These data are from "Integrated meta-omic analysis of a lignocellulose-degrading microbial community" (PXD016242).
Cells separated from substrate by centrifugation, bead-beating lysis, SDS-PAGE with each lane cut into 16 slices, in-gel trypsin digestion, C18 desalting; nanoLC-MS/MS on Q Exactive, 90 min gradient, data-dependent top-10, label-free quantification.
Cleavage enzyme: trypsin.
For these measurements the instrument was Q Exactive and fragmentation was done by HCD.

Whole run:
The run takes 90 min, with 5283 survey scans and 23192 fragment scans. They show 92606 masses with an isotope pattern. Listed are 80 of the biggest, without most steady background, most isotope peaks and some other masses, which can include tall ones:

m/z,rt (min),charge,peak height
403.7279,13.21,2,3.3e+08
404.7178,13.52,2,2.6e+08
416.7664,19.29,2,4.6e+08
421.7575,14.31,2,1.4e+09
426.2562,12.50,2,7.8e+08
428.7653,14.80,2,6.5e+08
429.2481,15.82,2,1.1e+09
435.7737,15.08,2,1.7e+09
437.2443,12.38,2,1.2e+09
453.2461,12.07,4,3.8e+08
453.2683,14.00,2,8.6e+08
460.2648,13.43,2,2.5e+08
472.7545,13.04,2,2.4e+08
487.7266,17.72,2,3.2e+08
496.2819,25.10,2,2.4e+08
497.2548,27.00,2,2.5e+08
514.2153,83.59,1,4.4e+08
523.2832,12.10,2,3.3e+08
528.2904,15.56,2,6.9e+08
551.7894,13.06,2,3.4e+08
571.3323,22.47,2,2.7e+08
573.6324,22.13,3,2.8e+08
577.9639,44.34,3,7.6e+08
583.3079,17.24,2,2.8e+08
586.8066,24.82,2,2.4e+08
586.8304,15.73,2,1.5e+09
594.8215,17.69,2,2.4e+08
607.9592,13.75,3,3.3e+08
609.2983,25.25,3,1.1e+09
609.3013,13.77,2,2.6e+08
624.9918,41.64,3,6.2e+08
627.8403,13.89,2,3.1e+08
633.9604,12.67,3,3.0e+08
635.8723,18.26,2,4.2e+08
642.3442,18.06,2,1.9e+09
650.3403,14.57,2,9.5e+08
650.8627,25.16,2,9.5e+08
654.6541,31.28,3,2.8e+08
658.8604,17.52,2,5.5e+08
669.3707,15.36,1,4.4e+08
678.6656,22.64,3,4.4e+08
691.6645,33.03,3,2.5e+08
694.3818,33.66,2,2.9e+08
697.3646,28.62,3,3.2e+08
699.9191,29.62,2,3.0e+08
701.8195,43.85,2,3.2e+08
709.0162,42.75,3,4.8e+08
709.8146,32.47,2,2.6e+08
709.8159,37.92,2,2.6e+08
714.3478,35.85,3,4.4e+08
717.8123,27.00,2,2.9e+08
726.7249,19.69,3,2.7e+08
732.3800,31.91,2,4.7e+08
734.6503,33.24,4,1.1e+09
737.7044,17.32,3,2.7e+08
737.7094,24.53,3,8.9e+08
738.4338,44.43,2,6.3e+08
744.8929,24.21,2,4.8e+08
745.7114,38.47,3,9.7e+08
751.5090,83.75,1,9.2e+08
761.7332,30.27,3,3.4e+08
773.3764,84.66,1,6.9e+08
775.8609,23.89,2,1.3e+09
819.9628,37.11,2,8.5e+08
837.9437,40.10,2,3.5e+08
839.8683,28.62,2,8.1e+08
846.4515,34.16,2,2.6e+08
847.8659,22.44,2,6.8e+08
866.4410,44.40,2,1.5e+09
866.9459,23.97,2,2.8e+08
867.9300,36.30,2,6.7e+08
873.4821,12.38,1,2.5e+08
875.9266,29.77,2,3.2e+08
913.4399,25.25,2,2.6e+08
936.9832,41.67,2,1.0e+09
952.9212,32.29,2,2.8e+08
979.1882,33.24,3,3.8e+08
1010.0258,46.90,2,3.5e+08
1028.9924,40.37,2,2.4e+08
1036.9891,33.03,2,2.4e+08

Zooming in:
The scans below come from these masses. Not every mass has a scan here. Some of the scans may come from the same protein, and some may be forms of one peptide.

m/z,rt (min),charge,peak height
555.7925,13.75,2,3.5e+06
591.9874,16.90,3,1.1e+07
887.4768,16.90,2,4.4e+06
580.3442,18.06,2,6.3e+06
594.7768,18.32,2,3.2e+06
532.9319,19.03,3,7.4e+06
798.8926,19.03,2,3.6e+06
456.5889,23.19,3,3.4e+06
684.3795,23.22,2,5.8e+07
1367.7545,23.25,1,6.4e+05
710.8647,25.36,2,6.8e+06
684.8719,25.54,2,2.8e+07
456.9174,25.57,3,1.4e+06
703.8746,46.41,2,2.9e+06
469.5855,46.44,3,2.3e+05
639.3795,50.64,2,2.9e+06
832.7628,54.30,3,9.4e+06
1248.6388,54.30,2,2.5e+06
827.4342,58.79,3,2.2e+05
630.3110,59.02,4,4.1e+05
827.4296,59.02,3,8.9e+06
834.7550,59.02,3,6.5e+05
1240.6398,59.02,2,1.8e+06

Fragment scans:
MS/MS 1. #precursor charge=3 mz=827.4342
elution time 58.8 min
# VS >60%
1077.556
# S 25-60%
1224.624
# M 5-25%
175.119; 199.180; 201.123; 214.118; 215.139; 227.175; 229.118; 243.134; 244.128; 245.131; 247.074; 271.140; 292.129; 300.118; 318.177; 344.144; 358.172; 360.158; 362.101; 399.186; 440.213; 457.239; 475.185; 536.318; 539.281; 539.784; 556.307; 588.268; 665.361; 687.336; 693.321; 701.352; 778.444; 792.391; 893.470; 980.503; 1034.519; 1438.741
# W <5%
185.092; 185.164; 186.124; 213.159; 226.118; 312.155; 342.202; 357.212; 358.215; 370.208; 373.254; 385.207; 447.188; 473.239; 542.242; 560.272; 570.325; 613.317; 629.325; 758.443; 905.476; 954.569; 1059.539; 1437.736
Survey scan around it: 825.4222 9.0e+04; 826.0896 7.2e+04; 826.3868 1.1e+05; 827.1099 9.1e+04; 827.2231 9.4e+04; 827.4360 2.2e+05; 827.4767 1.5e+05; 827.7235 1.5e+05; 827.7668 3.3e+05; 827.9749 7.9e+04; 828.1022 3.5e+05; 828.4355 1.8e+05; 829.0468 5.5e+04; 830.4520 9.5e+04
Assignments:
m/z 175.119: y(1)
m/z 185.092: internal PS
m/z 185.164: internal IV-CO
m/z 186.124: internal VN-CO
m/z 199.180: internal LI-CO
m/z 201.123: a(2)
m/z 213.159: internal IV
m/z 214.118: internal VN
m/z 215.139: internal IE-CO
m/z 226.118: internal VSG-H2O
m/z 227.175: internal LI
m/z 229.118: b(2)
m/z 243.134: internal IE
m/z 244.128: internal VSG
m/z 245.131: internal ML
m/z 247.074: internal DM
m/z 271.140: internal GVN
m/z 300.118: internal PSD
m/z 344.144: b(3)
m/z 357.212: internal IVSG
m/z 358.172: internal SGVN
m/z 358.215: internal MLI
m/z 360.158: internal DML
m/z 362.101: internal DDM
m/z 370.208: internal GVNV
m/z 373.254: y(3)
m/z 447.188: a(4)
m/z 473.239: internal DMLI
m/z 475.185: b(4)
m/z 536.318: y(4)
m/z 539.281: y(9)(2+)
m/z 539.784: y(9)(2+) M+1
m/z 542.242: internal PSDIE
m/z 560.272: a(5)
m/z 588.268: b(5)
m/z 665.361: y(5)
m/z 701.352: b(6)
m/z 778.444: y(6)
m/z 893.470: y(7)
m/z 980.503: y(8)
m/z 1059.539: y(9)-H2O
m/z 1077.556: y(9)
m/z 1224.624: y(10)
m/z 1437.736: y(12)
m/z 1438.741: y(12) M+1
Suggested sequence: LDDMLIVSGVNVFPSDIEYVVR
Confidence: 90%

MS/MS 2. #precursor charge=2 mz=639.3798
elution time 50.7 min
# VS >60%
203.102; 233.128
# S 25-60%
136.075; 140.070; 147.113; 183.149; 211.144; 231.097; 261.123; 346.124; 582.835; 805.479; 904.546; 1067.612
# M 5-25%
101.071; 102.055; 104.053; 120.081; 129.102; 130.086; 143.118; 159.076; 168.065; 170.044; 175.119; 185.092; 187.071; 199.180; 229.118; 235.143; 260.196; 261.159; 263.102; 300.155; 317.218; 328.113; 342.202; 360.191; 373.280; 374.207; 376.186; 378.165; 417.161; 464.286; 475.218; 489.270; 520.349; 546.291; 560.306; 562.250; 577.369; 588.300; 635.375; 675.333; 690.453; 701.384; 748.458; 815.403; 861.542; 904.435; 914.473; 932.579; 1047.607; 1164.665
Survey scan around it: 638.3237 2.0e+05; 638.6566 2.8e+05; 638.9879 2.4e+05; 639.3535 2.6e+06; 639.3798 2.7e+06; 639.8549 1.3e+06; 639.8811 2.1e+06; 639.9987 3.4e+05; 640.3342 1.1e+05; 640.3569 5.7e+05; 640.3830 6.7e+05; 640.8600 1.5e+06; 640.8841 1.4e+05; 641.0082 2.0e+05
Assignments:
m/z 120.081: F immonium
m/z 129.102: y(1)-H2O
m/z 130.086: y(1)-NH3
m/z 136.075: Y immonium
m/z 147.113: y(1)
m/z 183.149: a(2)
m/z 211.144: b(2)
m/z 260.196: y(2)
m/z 317.218: y(3)
m/z 342.202: internal DIL
m/z 360.191: internal PYV
m/z 374.207: b(3)
m/z 378.165: internal YVD
m/z 464.286: y(4)
m/z 475.218: internal PYVD
m/z 489.270: internal DILF
m/z 560.306: a(5)
m/z 577.369: y(5)
m/z 582.835: y(10)(2+)
m/z 588.300: b(5)
m/z 690.453: y(6)
m/z 701.384: b(6)
m/z 805.479: y(7)
m/z 904.546: y(8)
m/z 1067.612: y(9)
m/z 1164.665: y(10)
Suggested sequence: LPYVDILFGIK
Confidence: 99%
Further peaks fit a co-eluting peptide: TEDALIDFLLK/2 at m/z 639.35, with b(2) 231.097, b(3) 346.124, y(3) 373.280, b(4) 417.161, y(4) 520.349, y(5) 635.375, y(6) 748.458, y(7) 861.542, y(8) 932.579, y(9) 1047.607

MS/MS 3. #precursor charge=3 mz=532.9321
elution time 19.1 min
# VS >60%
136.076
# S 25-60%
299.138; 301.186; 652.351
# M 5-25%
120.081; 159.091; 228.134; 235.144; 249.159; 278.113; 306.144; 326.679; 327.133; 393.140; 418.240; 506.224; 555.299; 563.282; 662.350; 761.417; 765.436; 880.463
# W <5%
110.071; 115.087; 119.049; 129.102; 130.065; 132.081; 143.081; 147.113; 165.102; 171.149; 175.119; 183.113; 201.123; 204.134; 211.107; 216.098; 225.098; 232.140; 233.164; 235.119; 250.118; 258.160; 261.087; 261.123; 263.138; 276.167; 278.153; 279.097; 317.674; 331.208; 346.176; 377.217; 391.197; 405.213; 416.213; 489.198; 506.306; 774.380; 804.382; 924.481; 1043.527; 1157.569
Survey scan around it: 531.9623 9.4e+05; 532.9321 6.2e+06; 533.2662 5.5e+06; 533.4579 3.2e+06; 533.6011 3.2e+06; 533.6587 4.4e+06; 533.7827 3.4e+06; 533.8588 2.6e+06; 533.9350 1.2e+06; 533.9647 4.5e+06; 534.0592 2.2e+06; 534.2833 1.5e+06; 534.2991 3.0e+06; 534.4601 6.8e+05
Assignments: -
Suggested sequence: no confident match

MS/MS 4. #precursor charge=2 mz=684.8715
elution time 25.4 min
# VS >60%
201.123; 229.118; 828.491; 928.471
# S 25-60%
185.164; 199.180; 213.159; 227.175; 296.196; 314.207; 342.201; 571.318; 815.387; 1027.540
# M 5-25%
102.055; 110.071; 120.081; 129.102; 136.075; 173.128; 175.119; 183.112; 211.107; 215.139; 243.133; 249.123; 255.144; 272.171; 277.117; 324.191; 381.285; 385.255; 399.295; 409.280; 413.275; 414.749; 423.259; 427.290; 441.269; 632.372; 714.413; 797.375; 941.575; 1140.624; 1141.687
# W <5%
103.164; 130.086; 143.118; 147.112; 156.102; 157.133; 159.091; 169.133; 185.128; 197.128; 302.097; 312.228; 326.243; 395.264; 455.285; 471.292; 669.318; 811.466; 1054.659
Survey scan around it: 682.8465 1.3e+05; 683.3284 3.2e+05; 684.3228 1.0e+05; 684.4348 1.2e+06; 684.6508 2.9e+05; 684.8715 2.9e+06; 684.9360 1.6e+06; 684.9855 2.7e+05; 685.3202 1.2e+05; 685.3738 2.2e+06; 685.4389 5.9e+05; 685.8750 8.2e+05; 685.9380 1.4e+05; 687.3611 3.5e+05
Assignments:
m/z 102.055: a(1)
m/z 175.119: y(1)
m/z 185.164: internal VI-CO
m/z 201.123: a(2)
m/z 211.107: b(2)-H2O
m/z 213.159: internal VI
m/z 215.139: internal LE-CO
m/z 229.118: b(2)
m/z 243.133: internal LE
m/z 255.144: y(2)-NH3
m/z 272.171: y(2)
m/z 302.097: internal EN(+0.98)G
m/z 312.228: internal VIV
m/z 314.207: a(3)
m/z 324.191: b(3)-H2O
m/z 326.243: internal IVL
m/z 342.201: b(3)
m/z 385.255: y(3)
m/z 413.275: a(4)
m/z 423.259: b(4)-H2O
m/z 441.269: b(4)
m/z 455.285: internal IVLE
m/z 571.318: y(5)
m/z 669.318: y(6)-NH3
m/z 797.375: y(7)-H2O
m/z 815.387: y(7)
m/z 928.471: y(8)
m/z 1027.540: y(9)
m/z 1140.624: y(10)
Suggested sequence: EVIVLEN(+0.98)GELPR
Confidence: 99%

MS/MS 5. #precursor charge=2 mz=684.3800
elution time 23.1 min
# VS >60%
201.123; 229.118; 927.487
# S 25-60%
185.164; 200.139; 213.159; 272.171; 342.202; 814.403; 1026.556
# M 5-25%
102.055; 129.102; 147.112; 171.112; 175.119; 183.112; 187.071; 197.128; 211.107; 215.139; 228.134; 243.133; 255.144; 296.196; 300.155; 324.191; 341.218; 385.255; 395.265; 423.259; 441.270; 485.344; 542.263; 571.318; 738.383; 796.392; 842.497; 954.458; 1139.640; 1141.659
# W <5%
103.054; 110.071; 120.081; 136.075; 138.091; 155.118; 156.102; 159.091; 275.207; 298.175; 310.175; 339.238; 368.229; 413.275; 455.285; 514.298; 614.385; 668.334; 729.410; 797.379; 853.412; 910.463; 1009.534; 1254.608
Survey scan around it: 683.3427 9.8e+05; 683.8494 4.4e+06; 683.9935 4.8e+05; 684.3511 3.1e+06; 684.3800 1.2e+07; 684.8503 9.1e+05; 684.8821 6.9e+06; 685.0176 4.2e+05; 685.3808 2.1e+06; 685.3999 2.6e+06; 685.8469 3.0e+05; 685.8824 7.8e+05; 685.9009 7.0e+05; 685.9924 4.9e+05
Compared with scan 4, this peptide measures about 0.98 Da lighter. Recurring here: scan 4's b(2), b(3), b(4), y(1), y(2), y(3) and y(5). Moved by the same mass: that scan's y(7) to 814.403, y(8) to 927.487, y(9) to 1026.556, y(10) to 1139.640.
Assignments:
m/z 102.055: a(1)
m/z 175.119: y(1)
m/z 185.164: internal VI-CO
m/z 187.071: internal GE
m/z 201.123: a(2)
m/z 211.107: b(2)-H2O
m/z 213.159: internal VI
m/z 215.139: internal LE-CO
m/z 229.118: b(2)
m/z 243.133: internal LE
m/z 255.144: y(2)-NH3
m/z 272.171: y(2)
m/z 300.155: internal GEL
m/z 324.191: b(3)-H2O
m/z 342.202: b(3)
m/z 368.229: y(3)-NH3
m/z 385.255: y(3)
m/z 413.275: a(4)
m/z 423.259: b(4)-H2O
m/z 441.270: b(4)
m/z 455.285: internal IVLE
m/z 514.298: y(4)
m/z 571.318: y(5)
m/z 668.334: y(6)-NH3
m/z 796.392: y(7)-H2O
m/z 797.379: y(7)-NH3
m/z 814.403: y(7)
m/z 910.463: y(8)-NH3
m/z 927.487: y(8)
m/z 1009.534: y(9)-NH3
m/z 1026.556: y(9)
m/z 1139.640: y(10)
Suggested sequence: EVIVLENGELPR
Confidence: 99%

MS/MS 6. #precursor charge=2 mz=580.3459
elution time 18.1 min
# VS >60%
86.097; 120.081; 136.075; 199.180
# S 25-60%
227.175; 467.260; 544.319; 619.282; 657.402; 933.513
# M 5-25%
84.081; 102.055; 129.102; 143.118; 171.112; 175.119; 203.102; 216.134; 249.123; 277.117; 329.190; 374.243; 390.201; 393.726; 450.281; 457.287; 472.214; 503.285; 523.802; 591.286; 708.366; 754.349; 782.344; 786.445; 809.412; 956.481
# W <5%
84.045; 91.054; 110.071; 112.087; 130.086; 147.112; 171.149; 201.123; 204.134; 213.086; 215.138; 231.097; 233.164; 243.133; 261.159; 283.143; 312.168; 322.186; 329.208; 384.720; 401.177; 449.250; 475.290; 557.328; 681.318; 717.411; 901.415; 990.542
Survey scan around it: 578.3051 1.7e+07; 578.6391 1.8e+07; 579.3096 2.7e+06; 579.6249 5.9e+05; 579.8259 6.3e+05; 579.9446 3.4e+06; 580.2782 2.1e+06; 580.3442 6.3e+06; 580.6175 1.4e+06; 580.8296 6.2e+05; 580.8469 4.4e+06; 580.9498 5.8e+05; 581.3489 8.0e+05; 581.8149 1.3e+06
Assignments:
m/z 84.045: E-H2O immonium
m/z 84.081: K-NH3 immonium
m/z 86.097: L/I immonium
m/z 102.055: E immonium
m/z 112.087: R-NH3 immonium
m/z 120.081: F immonium
m/z 175.119: y(1)
m/z 199.180: a(2)
m/z 201.123: internal LS
m/z 215.138: internal EL-CO
m/z 216.134: internal SK
m/z 227.175: b(2)
m/z 233.164: internal IF-CO
m/z 243.133: internal EL
m/z 249.123: internal FE-CO
m/z 261.159: internal IF
m/z 277.117: internal FE
m/z 312.168: y(3)-NH3
m/z 329.190: y(3)
m/z 329.208: y(6)(2+)
m/z 374.243: b(3)
m/z 384.720: y(7)-H2O(2+)
m/z 390.201: internal IFE
m/z 393.726: y(7)(2+)
m/z 457.287: y(4)
m/z 467.260: y(8)(2+)
m/z 475.290: a(4)
m/z 503.285: b(4)
m/z 523.802: y(9)(2+)
m/z 544.319: y(5)
m/z 657.402: y(6)
m/z 786.445: y(7)
m/z 933.513: y(8)
Suggested sequence: LIFELSKPGR
Confidence: 99%

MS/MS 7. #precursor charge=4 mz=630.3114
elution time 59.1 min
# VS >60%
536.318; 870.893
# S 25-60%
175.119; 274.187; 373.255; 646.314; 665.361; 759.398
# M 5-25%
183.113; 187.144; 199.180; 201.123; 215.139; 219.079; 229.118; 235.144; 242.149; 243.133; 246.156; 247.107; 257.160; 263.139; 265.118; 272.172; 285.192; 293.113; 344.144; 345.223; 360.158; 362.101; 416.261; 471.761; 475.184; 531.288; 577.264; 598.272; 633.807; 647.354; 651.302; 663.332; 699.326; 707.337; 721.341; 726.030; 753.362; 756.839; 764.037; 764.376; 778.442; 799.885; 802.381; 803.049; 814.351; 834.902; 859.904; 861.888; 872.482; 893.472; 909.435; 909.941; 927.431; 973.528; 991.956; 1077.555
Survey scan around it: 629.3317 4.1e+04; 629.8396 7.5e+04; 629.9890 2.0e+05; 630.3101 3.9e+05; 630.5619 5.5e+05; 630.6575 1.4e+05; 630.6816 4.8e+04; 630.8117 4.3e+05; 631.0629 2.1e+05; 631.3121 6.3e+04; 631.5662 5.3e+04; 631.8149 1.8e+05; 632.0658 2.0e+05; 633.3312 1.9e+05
Assignments: -
Suggested sequence: no peptide assigned

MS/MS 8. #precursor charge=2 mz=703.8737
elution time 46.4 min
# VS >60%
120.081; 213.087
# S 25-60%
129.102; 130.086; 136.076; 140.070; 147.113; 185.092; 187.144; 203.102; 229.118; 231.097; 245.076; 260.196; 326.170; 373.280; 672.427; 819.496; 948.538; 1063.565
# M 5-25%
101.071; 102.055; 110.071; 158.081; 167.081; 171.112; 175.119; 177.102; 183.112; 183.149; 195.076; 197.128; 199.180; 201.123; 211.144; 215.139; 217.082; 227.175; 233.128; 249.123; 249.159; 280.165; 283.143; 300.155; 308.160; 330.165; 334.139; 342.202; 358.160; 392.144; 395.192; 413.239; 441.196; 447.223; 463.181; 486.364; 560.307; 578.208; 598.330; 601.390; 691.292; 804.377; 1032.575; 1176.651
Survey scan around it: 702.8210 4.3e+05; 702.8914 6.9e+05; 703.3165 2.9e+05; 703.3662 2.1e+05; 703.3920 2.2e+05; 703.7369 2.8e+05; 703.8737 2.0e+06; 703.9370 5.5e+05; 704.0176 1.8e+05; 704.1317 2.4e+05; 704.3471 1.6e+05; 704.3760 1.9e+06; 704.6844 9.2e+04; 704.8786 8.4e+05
Assignments:
m/z 102.055: a(1)
m/z 120.081: F immonium
m/z 129.102: y(1)-H2O
m/z 130.086: y(1)-NH3
m/z 147.113: y(1)
m/z 187.144: internal TL-CO
m/z 197.128: internal TL-H2O
m/z 199.180: internal IL-CO
m/z 201.123: internal LD-CO
m/z 203.102: a(2)
m/z 213.087: b(2)-H2O
m/z 215.139: internal TL
m/z 217.082: internal DE-CO
m/z 227.175: internal IL
m/z 229.118: internal LD
m/z 231.097: b(2)
m/z 245.076: internal DE
m/z 260.196: y(2)
m/z 300.155: internal ADI
m/z 326.170: b(3)-H2O
m/z 330.165: internal TLD
m/z 334.139: internal FAD
m/z 342.202: internal DIL
m/z 358.160: internal LDE
m/z 373.280: y(3)
m/z 392.144: internal DEF
m/z 413.239: internal ADIL
m/z 441.196: b(4)-H2O
m/z 447.223: internal FADI
m/z 463.181: internal DEFA
m/z 486.364: y(4)
m/z 601.390: y(5)
m/z 672.427: y(6)
m/z 819.496: y(7)
m/z 948.538: y(8)
m/z 1063.565: y(9)
m/z 1176.651: y(10)
Suggested sequence: ETLDEFADILIK
Confidence: 99%

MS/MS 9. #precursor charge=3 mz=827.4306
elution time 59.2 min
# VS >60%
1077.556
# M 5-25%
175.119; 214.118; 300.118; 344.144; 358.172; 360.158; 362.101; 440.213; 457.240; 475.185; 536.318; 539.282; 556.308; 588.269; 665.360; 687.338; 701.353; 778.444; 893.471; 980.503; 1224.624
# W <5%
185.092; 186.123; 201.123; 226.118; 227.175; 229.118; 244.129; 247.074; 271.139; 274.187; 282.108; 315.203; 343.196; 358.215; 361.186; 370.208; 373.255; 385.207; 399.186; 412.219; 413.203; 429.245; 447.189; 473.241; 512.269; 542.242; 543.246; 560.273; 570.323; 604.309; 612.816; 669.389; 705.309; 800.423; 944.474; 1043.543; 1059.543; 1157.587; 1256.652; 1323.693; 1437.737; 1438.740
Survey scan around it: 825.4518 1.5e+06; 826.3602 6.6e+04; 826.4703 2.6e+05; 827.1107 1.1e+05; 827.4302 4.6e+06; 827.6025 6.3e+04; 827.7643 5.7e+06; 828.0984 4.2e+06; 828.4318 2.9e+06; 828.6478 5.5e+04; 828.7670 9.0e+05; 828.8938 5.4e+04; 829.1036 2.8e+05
Same precursor as scan 1 and at about the same time. Recurring here: scan 1's y(5), y(6), y(7), y(8), y(9), y(9)(2+), y(10) and y(12).
Assignments:
m/z 175.119: y(1)
m/z 185.092: internal PS
m/z 186.123: internal VN-CO
m/z 201.123: a(2)
m/z 214.118: internal VN
m/z 226.118: internal VSG-H2O
m/z 227.175: internal LI
m/z 229.118: b(2)
m/z 244.129: internal VSG
m/z 247.074: internal DM
m/z 271.139: internal GVN
m/z 274.187: y(2)
m/z 282.108: internal PSD-H2O
m/z 300.118: internal PSD
m/z 343.196: internal VSGV
m/z 344.144: b(3)
m/z 358.172: internal SGVN
m/z 358.215: internal MLI
m/z 360.158: internal DML
m/z 361.186: internal NVF
m/z 362.101: internal DDM
m/z 370.208: internal GVNV
m/z 373.255: y(3)
m/z 413.203: internal PSDI
m/z 447.189: a(4)
m/z 473.241: internal DMLI
m/z 475.185: b(4)
m/z 536.318: y(4)
m/z 539.282: y(9)(2+)
m/z 542.242: internal PSDIE
m/z 560.273: a(5)
m/z 588.269: b(5)
m/z 612.816: y(10)(2+)
m/z 665.360: y(5)
m/z 701.353: b(6)
m/z 705.309: internal PSDIEY
m/z 778.444: y(6)
m/z 800.423: b(7)
m/z 893.471: y(7)
m/z 944.474: b(9)
m/z 980.503: y(8)
m/z 1043.543: b(10)
m/z 1059.543: y(9)-H2O
m/z 1077.556: y(9)
m/z 1157.587: b(11)
m/z 1224.624: y(10)
m/z 1256.652: b(12)
m/z 1323.693: y(11)
m/z 1437.737: y(12)
m/z 1438.740: y(12) M+1
Suggested sequence: LDDMLIVSGVNVFPSDIEYVVR
Confidence: 99%

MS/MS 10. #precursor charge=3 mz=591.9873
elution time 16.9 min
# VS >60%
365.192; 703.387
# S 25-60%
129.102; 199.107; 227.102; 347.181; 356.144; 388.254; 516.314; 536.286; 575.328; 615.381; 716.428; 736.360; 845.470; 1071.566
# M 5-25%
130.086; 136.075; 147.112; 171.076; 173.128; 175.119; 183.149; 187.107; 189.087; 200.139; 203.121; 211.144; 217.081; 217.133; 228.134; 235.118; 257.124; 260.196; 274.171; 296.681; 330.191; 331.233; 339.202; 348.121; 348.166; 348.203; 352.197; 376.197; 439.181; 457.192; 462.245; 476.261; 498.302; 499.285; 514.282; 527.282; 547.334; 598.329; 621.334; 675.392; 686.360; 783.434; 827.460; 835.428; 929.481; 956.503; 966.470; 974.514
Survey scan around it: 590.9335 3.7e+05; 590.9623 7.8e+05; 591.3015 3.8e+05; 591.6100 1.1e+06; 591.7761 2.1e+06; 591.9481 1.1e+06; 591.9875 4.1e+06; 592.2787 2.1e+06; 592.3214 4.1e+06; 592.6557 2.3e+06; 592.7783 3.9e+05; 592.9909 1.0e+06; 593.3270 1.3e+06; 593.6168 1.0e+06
Assignments:
m/z 129.102: y(1)-H2O
m/z 130.086: y(1)-NH3
m/z 147.112: y(1)
m/z 183.149: internal PL-CO
m/z 199.107: internal PE-CO
m/z 200.139: a(2)
m/z 211.144: internal PL
m/z 227.102: internal PE
m/z 228.134: b(2)
m/z 235.118: internal HP
m/z 257.124: internal QGA
m/z 260.196: y(2)
m/z 331.233: y(3)
m/z 339.202: internal PLQ
m/z 347.181: b(3)-H2O
m/z 348.166: b(3)-NH3
m/z 348.203: internal IHP
m/z 352.197: b(6)(2+)
m/z 356.144: internal PEE
m/z 365.192: b(3)
m/z 388.254: y(4)
m/z 457.192: internal PEET
m/z 462.245: b(4)
m/z 476.261: internal HPLQ
m/z 499.285: y(5)-NH3
m/z 516.314: y(5)
m/z 527.282: y(10)-H2O(2+)
m/z 536.286: y(10)(2+)
m/z 547.334: a(5)
m/z 575.328: b(5)
m/z 615.381: y(6)
m/z 675.392: a(6)
m/z 686.360: b(6)-NH3
m/z 703.387: b(6)
m/z 716.428: y(7)
m/z 827.460: y(8)-H2O
m/z 845.470: y(8)
m/z 929.481: b(8)
m/z 956.503: y(9)-H2O
m/z 974.514: y(9)
m/z 1071.566: y(10)
Suggested sequence: NIHPLQPEETVQGALK
Confidence: 99%

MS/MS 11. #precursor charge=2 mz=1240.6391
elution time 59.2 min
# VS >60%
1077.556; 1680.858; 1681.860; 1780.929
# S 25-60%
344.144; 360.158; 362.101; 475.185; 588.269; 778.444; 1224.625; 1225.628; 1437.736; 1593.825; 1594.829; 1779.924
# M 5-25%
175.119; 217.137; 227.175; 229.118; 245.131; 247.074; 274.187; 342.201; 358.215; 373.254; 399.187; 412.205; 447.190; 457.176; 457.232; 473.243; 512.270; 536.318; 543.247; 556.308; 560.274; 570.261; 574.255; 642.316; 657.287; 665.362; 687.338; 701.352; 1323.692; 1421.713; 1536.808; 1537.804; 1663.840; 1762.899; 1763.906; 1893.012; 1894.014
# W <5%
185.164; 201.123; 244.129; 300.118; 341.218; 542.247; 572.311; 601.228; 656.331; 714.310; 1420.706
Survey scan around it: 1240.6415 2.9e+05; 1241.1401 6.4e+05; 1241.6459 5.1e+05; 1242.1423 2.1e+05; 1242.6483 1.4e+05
The same neutral mass as scan 9, at another charge and at about the same time. Recurring here: that scan's y(3), y(4), y(5), y(6), y(9), y(10), y(11) and y(12).
Assignments:
m/z 175.119: y(1)
m/z 201.123: a(2)
m/z 217.137: internal ML-CO
m/z 227.175: internal LI
m/z 229.118: b(2)
m/z 244.129: internal VSG
m/z 245.131: internal ML
m/z 247.074: internal DM
m/z 274.187: y(2)
m/z 300.118: internal PSD
m/z 344.144: b(3)
m/z 358.215: internal MLI
m/z 360.158: internal DML
m/z 362.101: internal DDM
m/z 373.254: y(3)
m/z 447.190: a(4)
m/z 457.176: b(4)-H2O
m/z 473.243: internal DMLI
m/z 475.185: b(4)
m/z 536.318: y(4)
m/z 542.247: internal PSDIE
m/z 560.274: a(5)
m/z 570.261: b(5)-H2O
m/z 588.269: b(5)
m/z 665.362: y(5)
m/z 701.352: b(6)
m/z 778.444: y(6)
m/z 1077.556: y(9)
m/z 1224.625: y(10)
m/z 1225.628: y(10) M+1
m/z 1323.692: y(11)
m/z 1420.706: y(12)-NH3
m/z 1421.713: y(12)-NH3 M+1
m/z 1437.736: y(12)
m/z 1536.808: y(13)
m/z 1537.804: y(13) M+1
m/z 1593.825: y(14)
m/z 1594.829: y(14) M+1
m/z 1663.840: y(15)-NH3
m/z 1680.858: y(15)
m/z 1681.860: y(15) M+1
m/z 1762.899: y(16)-NH3
m/z 1763.906: y(16)-NH3 M+1
m/z 1779.924: y(16)
m/z 1780.929: y(16) M+1
m/z 1893.012: y(17)
m/z 1894.014: y(17) M+1
Suggested sequence: LDDMLIVSGVNVFPSDIEYVVR
Confidence: 99%

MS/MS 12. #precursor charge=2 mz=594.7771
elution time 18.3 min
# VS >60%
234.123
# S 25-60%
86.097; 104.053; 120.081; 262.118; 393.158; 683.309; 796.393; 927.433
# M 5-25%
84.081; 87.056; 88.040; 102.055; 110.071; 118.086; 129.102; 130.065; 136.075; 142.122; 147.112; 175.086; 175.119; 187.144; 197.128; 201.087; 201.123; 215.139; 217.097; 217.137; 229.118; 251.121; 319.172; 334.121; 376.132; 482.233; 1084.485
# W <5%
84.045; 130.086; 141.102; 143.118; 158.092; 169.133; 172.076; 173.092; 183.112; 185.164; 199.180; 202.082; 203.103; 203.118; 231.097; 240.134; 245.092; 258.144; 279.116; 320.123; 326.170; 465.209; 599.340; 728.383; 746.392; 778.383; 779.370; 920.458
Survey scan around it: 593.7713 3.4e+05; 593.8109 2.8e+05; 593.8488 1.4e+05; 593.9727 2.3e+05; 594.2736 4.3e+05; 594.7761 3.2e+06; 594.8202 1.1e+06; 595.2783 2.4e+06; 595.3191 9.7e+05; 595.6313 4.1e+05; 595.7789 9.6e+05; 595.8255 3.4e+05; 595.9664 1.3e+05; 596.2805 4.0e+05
Assignments:
m/z 86.097: L/I immonium
m/z 87.056: a(1)
m/z 104.053: M immonium
m/z 120.081: F immonium
m/z 136.075: Y immonium
m/z 158.092: y(1)-NH3
m/z 175.119: y(1)
m/z 183.112: internal LS-H2O
m/z 201.123: internal LS
m/z 202.082: internal SN
m/z 234.123: a(2)
m/z 245.092: b(2)-NH3
m/z 251.121: internal FM-CO
m/z 262.118: b(2)
m/z 279.116: internal FM
m/z 319.172: y(3)
m/z 376.132: b(3)-NH3
m/z 393.158: b(3)
m/z 465.209: y(4)-NH3
m/z 482.233: y(4)
m/z 683.309: y(6)
m/z 778.383: y(7)-H2O
m/z 779.370: y(7)-NH3
m/z 796.393: y(7)
m/z 927.433: y(8)
Suggested sequence: NFMLSNYGSR
Confidence: 99%

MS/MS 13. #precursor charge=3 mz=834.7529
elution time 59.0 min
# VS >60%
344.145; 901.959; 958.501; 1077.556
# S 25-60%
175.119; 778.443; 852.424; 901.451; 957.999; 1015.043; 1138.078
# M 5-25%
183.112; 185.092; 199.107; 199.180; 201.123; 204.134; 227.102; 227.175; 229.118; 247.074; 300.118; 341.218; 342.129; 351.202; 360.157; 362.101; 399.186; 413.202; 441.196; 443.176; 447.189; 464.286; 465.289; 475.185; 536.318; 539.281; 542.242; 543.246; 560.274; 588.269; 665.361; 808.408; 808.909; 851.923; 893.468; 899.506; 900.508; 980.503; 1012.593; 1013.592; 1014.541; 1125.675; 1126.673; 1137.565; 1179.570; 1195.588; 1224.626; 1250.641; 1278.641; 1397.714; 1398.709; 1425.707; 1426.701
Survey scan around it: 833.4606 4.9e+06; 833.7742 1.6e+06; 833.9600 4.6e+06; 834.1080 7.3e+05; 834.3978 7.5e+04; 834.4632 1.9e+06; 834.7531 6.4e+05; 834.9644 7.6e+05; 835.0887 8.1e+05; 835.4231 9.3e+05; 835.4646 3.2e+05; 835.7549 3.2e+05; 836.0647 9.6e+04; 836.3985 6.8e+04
Assignments: -
Suggested sequence: unassigned

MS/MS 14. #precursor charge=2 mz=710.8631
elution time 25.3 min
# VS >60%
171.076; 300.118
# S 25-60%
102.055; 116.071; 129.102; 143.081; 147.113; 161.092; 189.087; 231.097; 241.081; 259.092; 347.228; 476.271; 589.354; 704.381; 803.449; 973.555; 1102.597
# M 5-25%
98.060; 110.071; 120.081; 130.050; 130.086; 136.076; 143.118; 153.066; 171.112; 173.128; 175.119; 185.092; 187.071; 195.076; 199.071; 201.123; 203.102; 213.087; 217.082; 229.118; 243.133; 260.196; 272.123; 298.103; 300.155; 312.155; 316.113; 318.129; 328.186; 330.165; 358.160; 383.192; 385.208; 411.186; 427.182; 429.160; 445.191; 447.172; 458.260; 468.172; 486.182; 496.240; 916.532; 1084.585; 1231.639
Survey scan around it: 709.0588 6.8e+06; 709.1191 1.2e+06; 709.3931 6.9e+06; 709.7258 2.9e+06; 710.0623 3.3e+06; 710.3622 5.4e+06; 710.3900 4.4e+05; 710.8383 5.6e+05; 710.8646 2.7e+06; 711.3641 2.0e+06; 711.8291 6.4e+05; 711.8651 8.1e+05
Assignments:
m/z 102.055: E immonium
m/z 129.102: y(1)-H2O
m/z 130.086: y(1)-NH3
m/z 143.118: internal GL-CO
m/z 147.113: y(1)
m/z 161.092: a(2)
m/z 171.076: b(2)-H2O
m/z 171.112: internal GL
m/z 173.128: internal SL-CO
m/z 187.071: internal EG
m/z 189.087: b(2)
m/z 199.071: internal ES-H2O
m/z 201.123: internal SL
m/z 203.102: internal TE-CO
m/z 213.087: internal TE-H2O
m/z 217.082: internal ES
m/z 229.118: internal DI
m/z 231.097: internal TE
m/z 241.081: internal EE-H2O
m/z 243.133: internal IE
m/z 259.092: internal EE
m/z 260.196: y(2)
m/z 298.103: internal EEG-H2O
m/z 300.118: b(3)-H2O
m/z 300.155: internal EGL
m/z 312.155: internal IES-H2O
m/z 316.113: internal EEG
m/z 318.129: b(3)
m/z 328.186: internal LVD
m/z 330.165: internal IES
m/z 347.228: y(3)
m/z 358.160: internal DIE
m/z 385.208: internal GLVD
m/z 429.160: b(4)-H2O
m/z 445.191: internal DIES
m/z 447.172: b(4)
m/z 458.260: y(4)-H2O
m/z 476.271: y(4)
m/z 486.182: b(5)-H2O
m/z 589.354: y(5)
m/z 704.381: y(6)
m/z 803.449: y(7)
m/z 916.532: y(8)
m/z 973.555: y(9)
m/z 1084.585: y(10)-H2O
m/z 1102.597: y(10)
m/z 1231.639: y(11)
Suggested sequence: STEEGLVDIESLK at M+1
Confidence: 99%

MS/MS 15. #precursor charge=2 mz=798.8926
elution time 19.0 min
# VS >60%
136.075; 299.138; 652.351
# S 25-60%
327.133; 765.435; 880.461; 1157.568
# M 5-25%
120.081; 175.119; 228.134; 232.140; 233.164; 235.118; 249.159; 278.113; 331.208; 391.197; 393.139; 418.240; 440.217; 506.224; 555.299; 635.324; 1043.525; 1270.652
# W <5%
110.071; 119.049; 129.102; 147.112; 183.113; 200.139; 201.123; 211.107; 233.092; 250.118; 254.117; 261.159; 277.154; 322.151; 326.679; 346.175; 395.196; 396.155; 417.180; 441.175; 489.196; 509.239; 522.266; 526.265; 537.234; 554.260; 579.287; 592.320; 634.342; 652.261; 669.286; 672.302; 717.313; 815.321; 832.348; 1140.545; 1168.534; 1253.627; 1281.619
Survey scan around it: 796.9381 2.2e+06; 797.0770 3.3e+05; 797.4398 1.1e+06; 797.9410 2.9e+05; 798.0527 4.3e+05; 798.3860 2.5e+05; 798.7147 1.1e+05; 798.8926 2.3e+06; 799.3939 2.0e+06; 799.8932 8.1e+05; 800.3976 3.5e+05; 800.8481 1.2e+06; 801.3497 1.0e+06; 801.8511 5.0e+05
Assignments: -
Suggested sequence: none found

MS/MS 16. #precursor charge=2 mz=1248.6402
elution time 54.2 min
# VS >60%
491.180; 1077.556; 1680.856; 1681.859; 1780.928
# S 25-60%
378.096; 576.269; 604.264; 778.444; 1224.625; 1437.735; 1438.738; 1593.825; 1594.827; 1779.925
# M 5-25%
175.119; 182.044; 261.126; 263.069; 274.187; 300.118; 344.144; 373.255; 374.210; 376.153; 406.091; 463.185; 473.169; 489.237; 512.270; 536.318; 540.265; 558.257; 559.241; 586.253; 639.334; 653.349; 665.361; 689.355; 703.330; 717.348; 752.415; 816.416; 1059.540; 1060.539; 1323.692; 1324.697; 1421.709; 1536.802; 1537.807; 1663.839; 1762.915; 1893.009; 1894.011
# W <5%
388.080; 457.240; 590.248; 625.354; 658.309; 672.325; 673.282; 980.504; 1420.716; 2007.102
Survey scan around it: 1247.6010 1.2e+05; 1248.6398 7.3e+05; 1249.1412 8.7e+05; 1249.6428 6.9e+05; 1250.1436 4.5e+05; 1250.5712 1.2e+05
Relative to scan 1, this peptide measures about 15.99 Da heavier. The peaks in common include scan 1's y(3), y(4), y(5), y(6), y(8), y(9), y(10) and y(12). Shifted by that mass: that scan's b(4) to 491.180, b(5) to 604.264, b(6) to 717.348.
Assignments:
m/z 175.119: y(1)
m/z 261.126: internal M(+15.99)L
m/z 263.069: internal DM(+15.99)
m/z 274.187: y(2)
m/z 300.118: internal PSD
m/z 344.144: b(3)
m/z 373.255: y(3)
m/z 374.210: internal M(+15.99)LI
m/z 376.153: internal DM(+15.99)L
m/z 378.096: internal DDM(+15.99)
m/z 463.185: a(4)
m/z 473.169: b(4)-H2O
m/z 489.237: internal DM(+15.99)LI
m/z 491.180: b(4)
m/z 536.318: y(4)
m/z 540.265: b(5)-CH4SO
m/z 576.269: a(5)
m/z 586.253: b(5)-H2O
m/z 604.264: b(5)
m/z 653.349: y(11)-H2O(2+)
m/z 665.361: y(5)
m/z 689.355: a(6)
m/z 717.348: b(6)
m/z 752.415: b(7)-CH4SO
m/z 778.444: y(6)
m/z 816.416: b(7)
m/z 980.504: y(8)
m/z 1059.540: b(10)
m/z 1060.539: y(9)-NH3
m/z 1077.556: y(9)
m/z 1224.625: y(10)
m/z 1323.692: y(11)
m/z 1324.697: y(11) M+1
m/z 1420.716: y(12)-NH3
m/z 1421.709: y(12)-NH3 M+1
m/z 1437.735: y(12)
m/z 1438.738: y(12) M+1
m/z 1536.802: y(13)
m/z 1537.807: y(13) M+1
m/z 1593.825: y(14)
m/z 1594.827: y(14) M+1
m/z 1663.839: y(15)-NH3
m/z 1680.856: y(15)
m/z 1681.859: y(15) M+1
m/z 1779.925: y(16)
m/z 1780.928: y(16) M+1
m/z 1893.009: y(17)
m/z 1894.011: y(17) M+1
Suggested sequence: LDDM(+15.99)LIVSGVNVFPSDIEYVVR
Confidence: 99%

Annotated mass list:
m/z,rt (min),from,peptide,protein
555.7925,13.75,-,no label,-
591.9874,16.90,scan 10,NIHPLQPEETVQGALK,gcvPB
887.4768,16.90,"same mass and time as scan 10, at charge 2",NIHPLQPEETVQGALK,gcvPB
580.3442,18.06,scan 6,LIFELSKPGR,gcvPB
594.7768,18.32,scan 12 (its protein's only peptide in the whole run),NFMLSNYGSR,tldD (rests on one peptide)
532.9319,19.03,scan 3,no label,-
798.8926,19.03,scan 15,no label,-
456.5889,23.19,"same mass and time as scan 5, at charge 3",EVIVLENGELPR,Phenylacetate--CoA ligase (A3DJ62)
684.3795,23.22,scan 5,EVIVLENGELPR,Phenylacetate--CoA ligase (A3DJ62)
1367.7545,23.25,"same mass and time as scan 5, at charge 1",EVIVLENGELPR,Phenylacetate--CoA ligase (A3DJ62)
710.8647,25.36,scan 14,STEEGLVDIESLK at M+1,gcvPB
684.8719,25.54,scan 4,EVIVLEN(+0.98)GELPR,Phenylacetate--CoA ligase (A3DJ62)
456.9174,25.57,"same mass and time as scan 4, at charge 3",EVIVLEN(+0.98)GELPR,Phenylacetate--CoA ligase (A3DJ62)
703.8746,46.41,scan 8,ETLDEFADILIK,gcvPB
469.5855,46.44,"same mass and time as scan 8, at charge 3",ETLDEFADILIK,gcvPB
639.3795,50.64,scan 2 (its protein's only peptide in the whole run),LPYVDILFGIK,miaB (rests on one peptide)
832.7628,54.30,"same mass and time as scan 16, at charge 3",LDDM(+15.99)LIVSGVNVFPSDIEYVVR,Phenylacetate--CoA ligase (A3DJ62)
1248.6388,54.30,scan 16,LDDM(+15.99)LIVSGVNVFPSDIEYVVR,Phenylacetate--CoA ligase (A3DJ62)
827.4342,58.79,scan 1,LDDMLIVSGVNVFPSDIEYVVR,Phenylacetate--CoA ligase (A3DJ62)
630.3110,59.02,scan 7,no label,-
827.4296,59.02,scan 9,LDDMLIVSGVNVFPSDIEYVVR,Phenylacetate--CoA ligase (A3DJ62)
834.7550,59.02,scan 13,no label,-
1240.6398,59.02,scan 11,LDDMLIVSGVNVFPSDIEYVVR,Phenylacetate--CoA ligase (A3DJ62)

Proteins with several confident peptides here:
- Scans 1, 4, 5, 9, 11 and 16: 2 peptides of Phenylacetate--CoA ligase (Cthe_2792, A3DJ62, Acetivibrio thermocellus). These scans cover residues 335-356 and 413-424 of its 440 residues.
- Scans 6, 8, 10 and 14: 4 peptides of Probable glycine dehydrogenase (decarboxylating) subunit 2 (gcvPB, A0A1H2VI55, Tepidimicrobium xylanilyticum). These scans cover residues 9-18, 101-116, 193-205 and 436-447 of its 486 residues.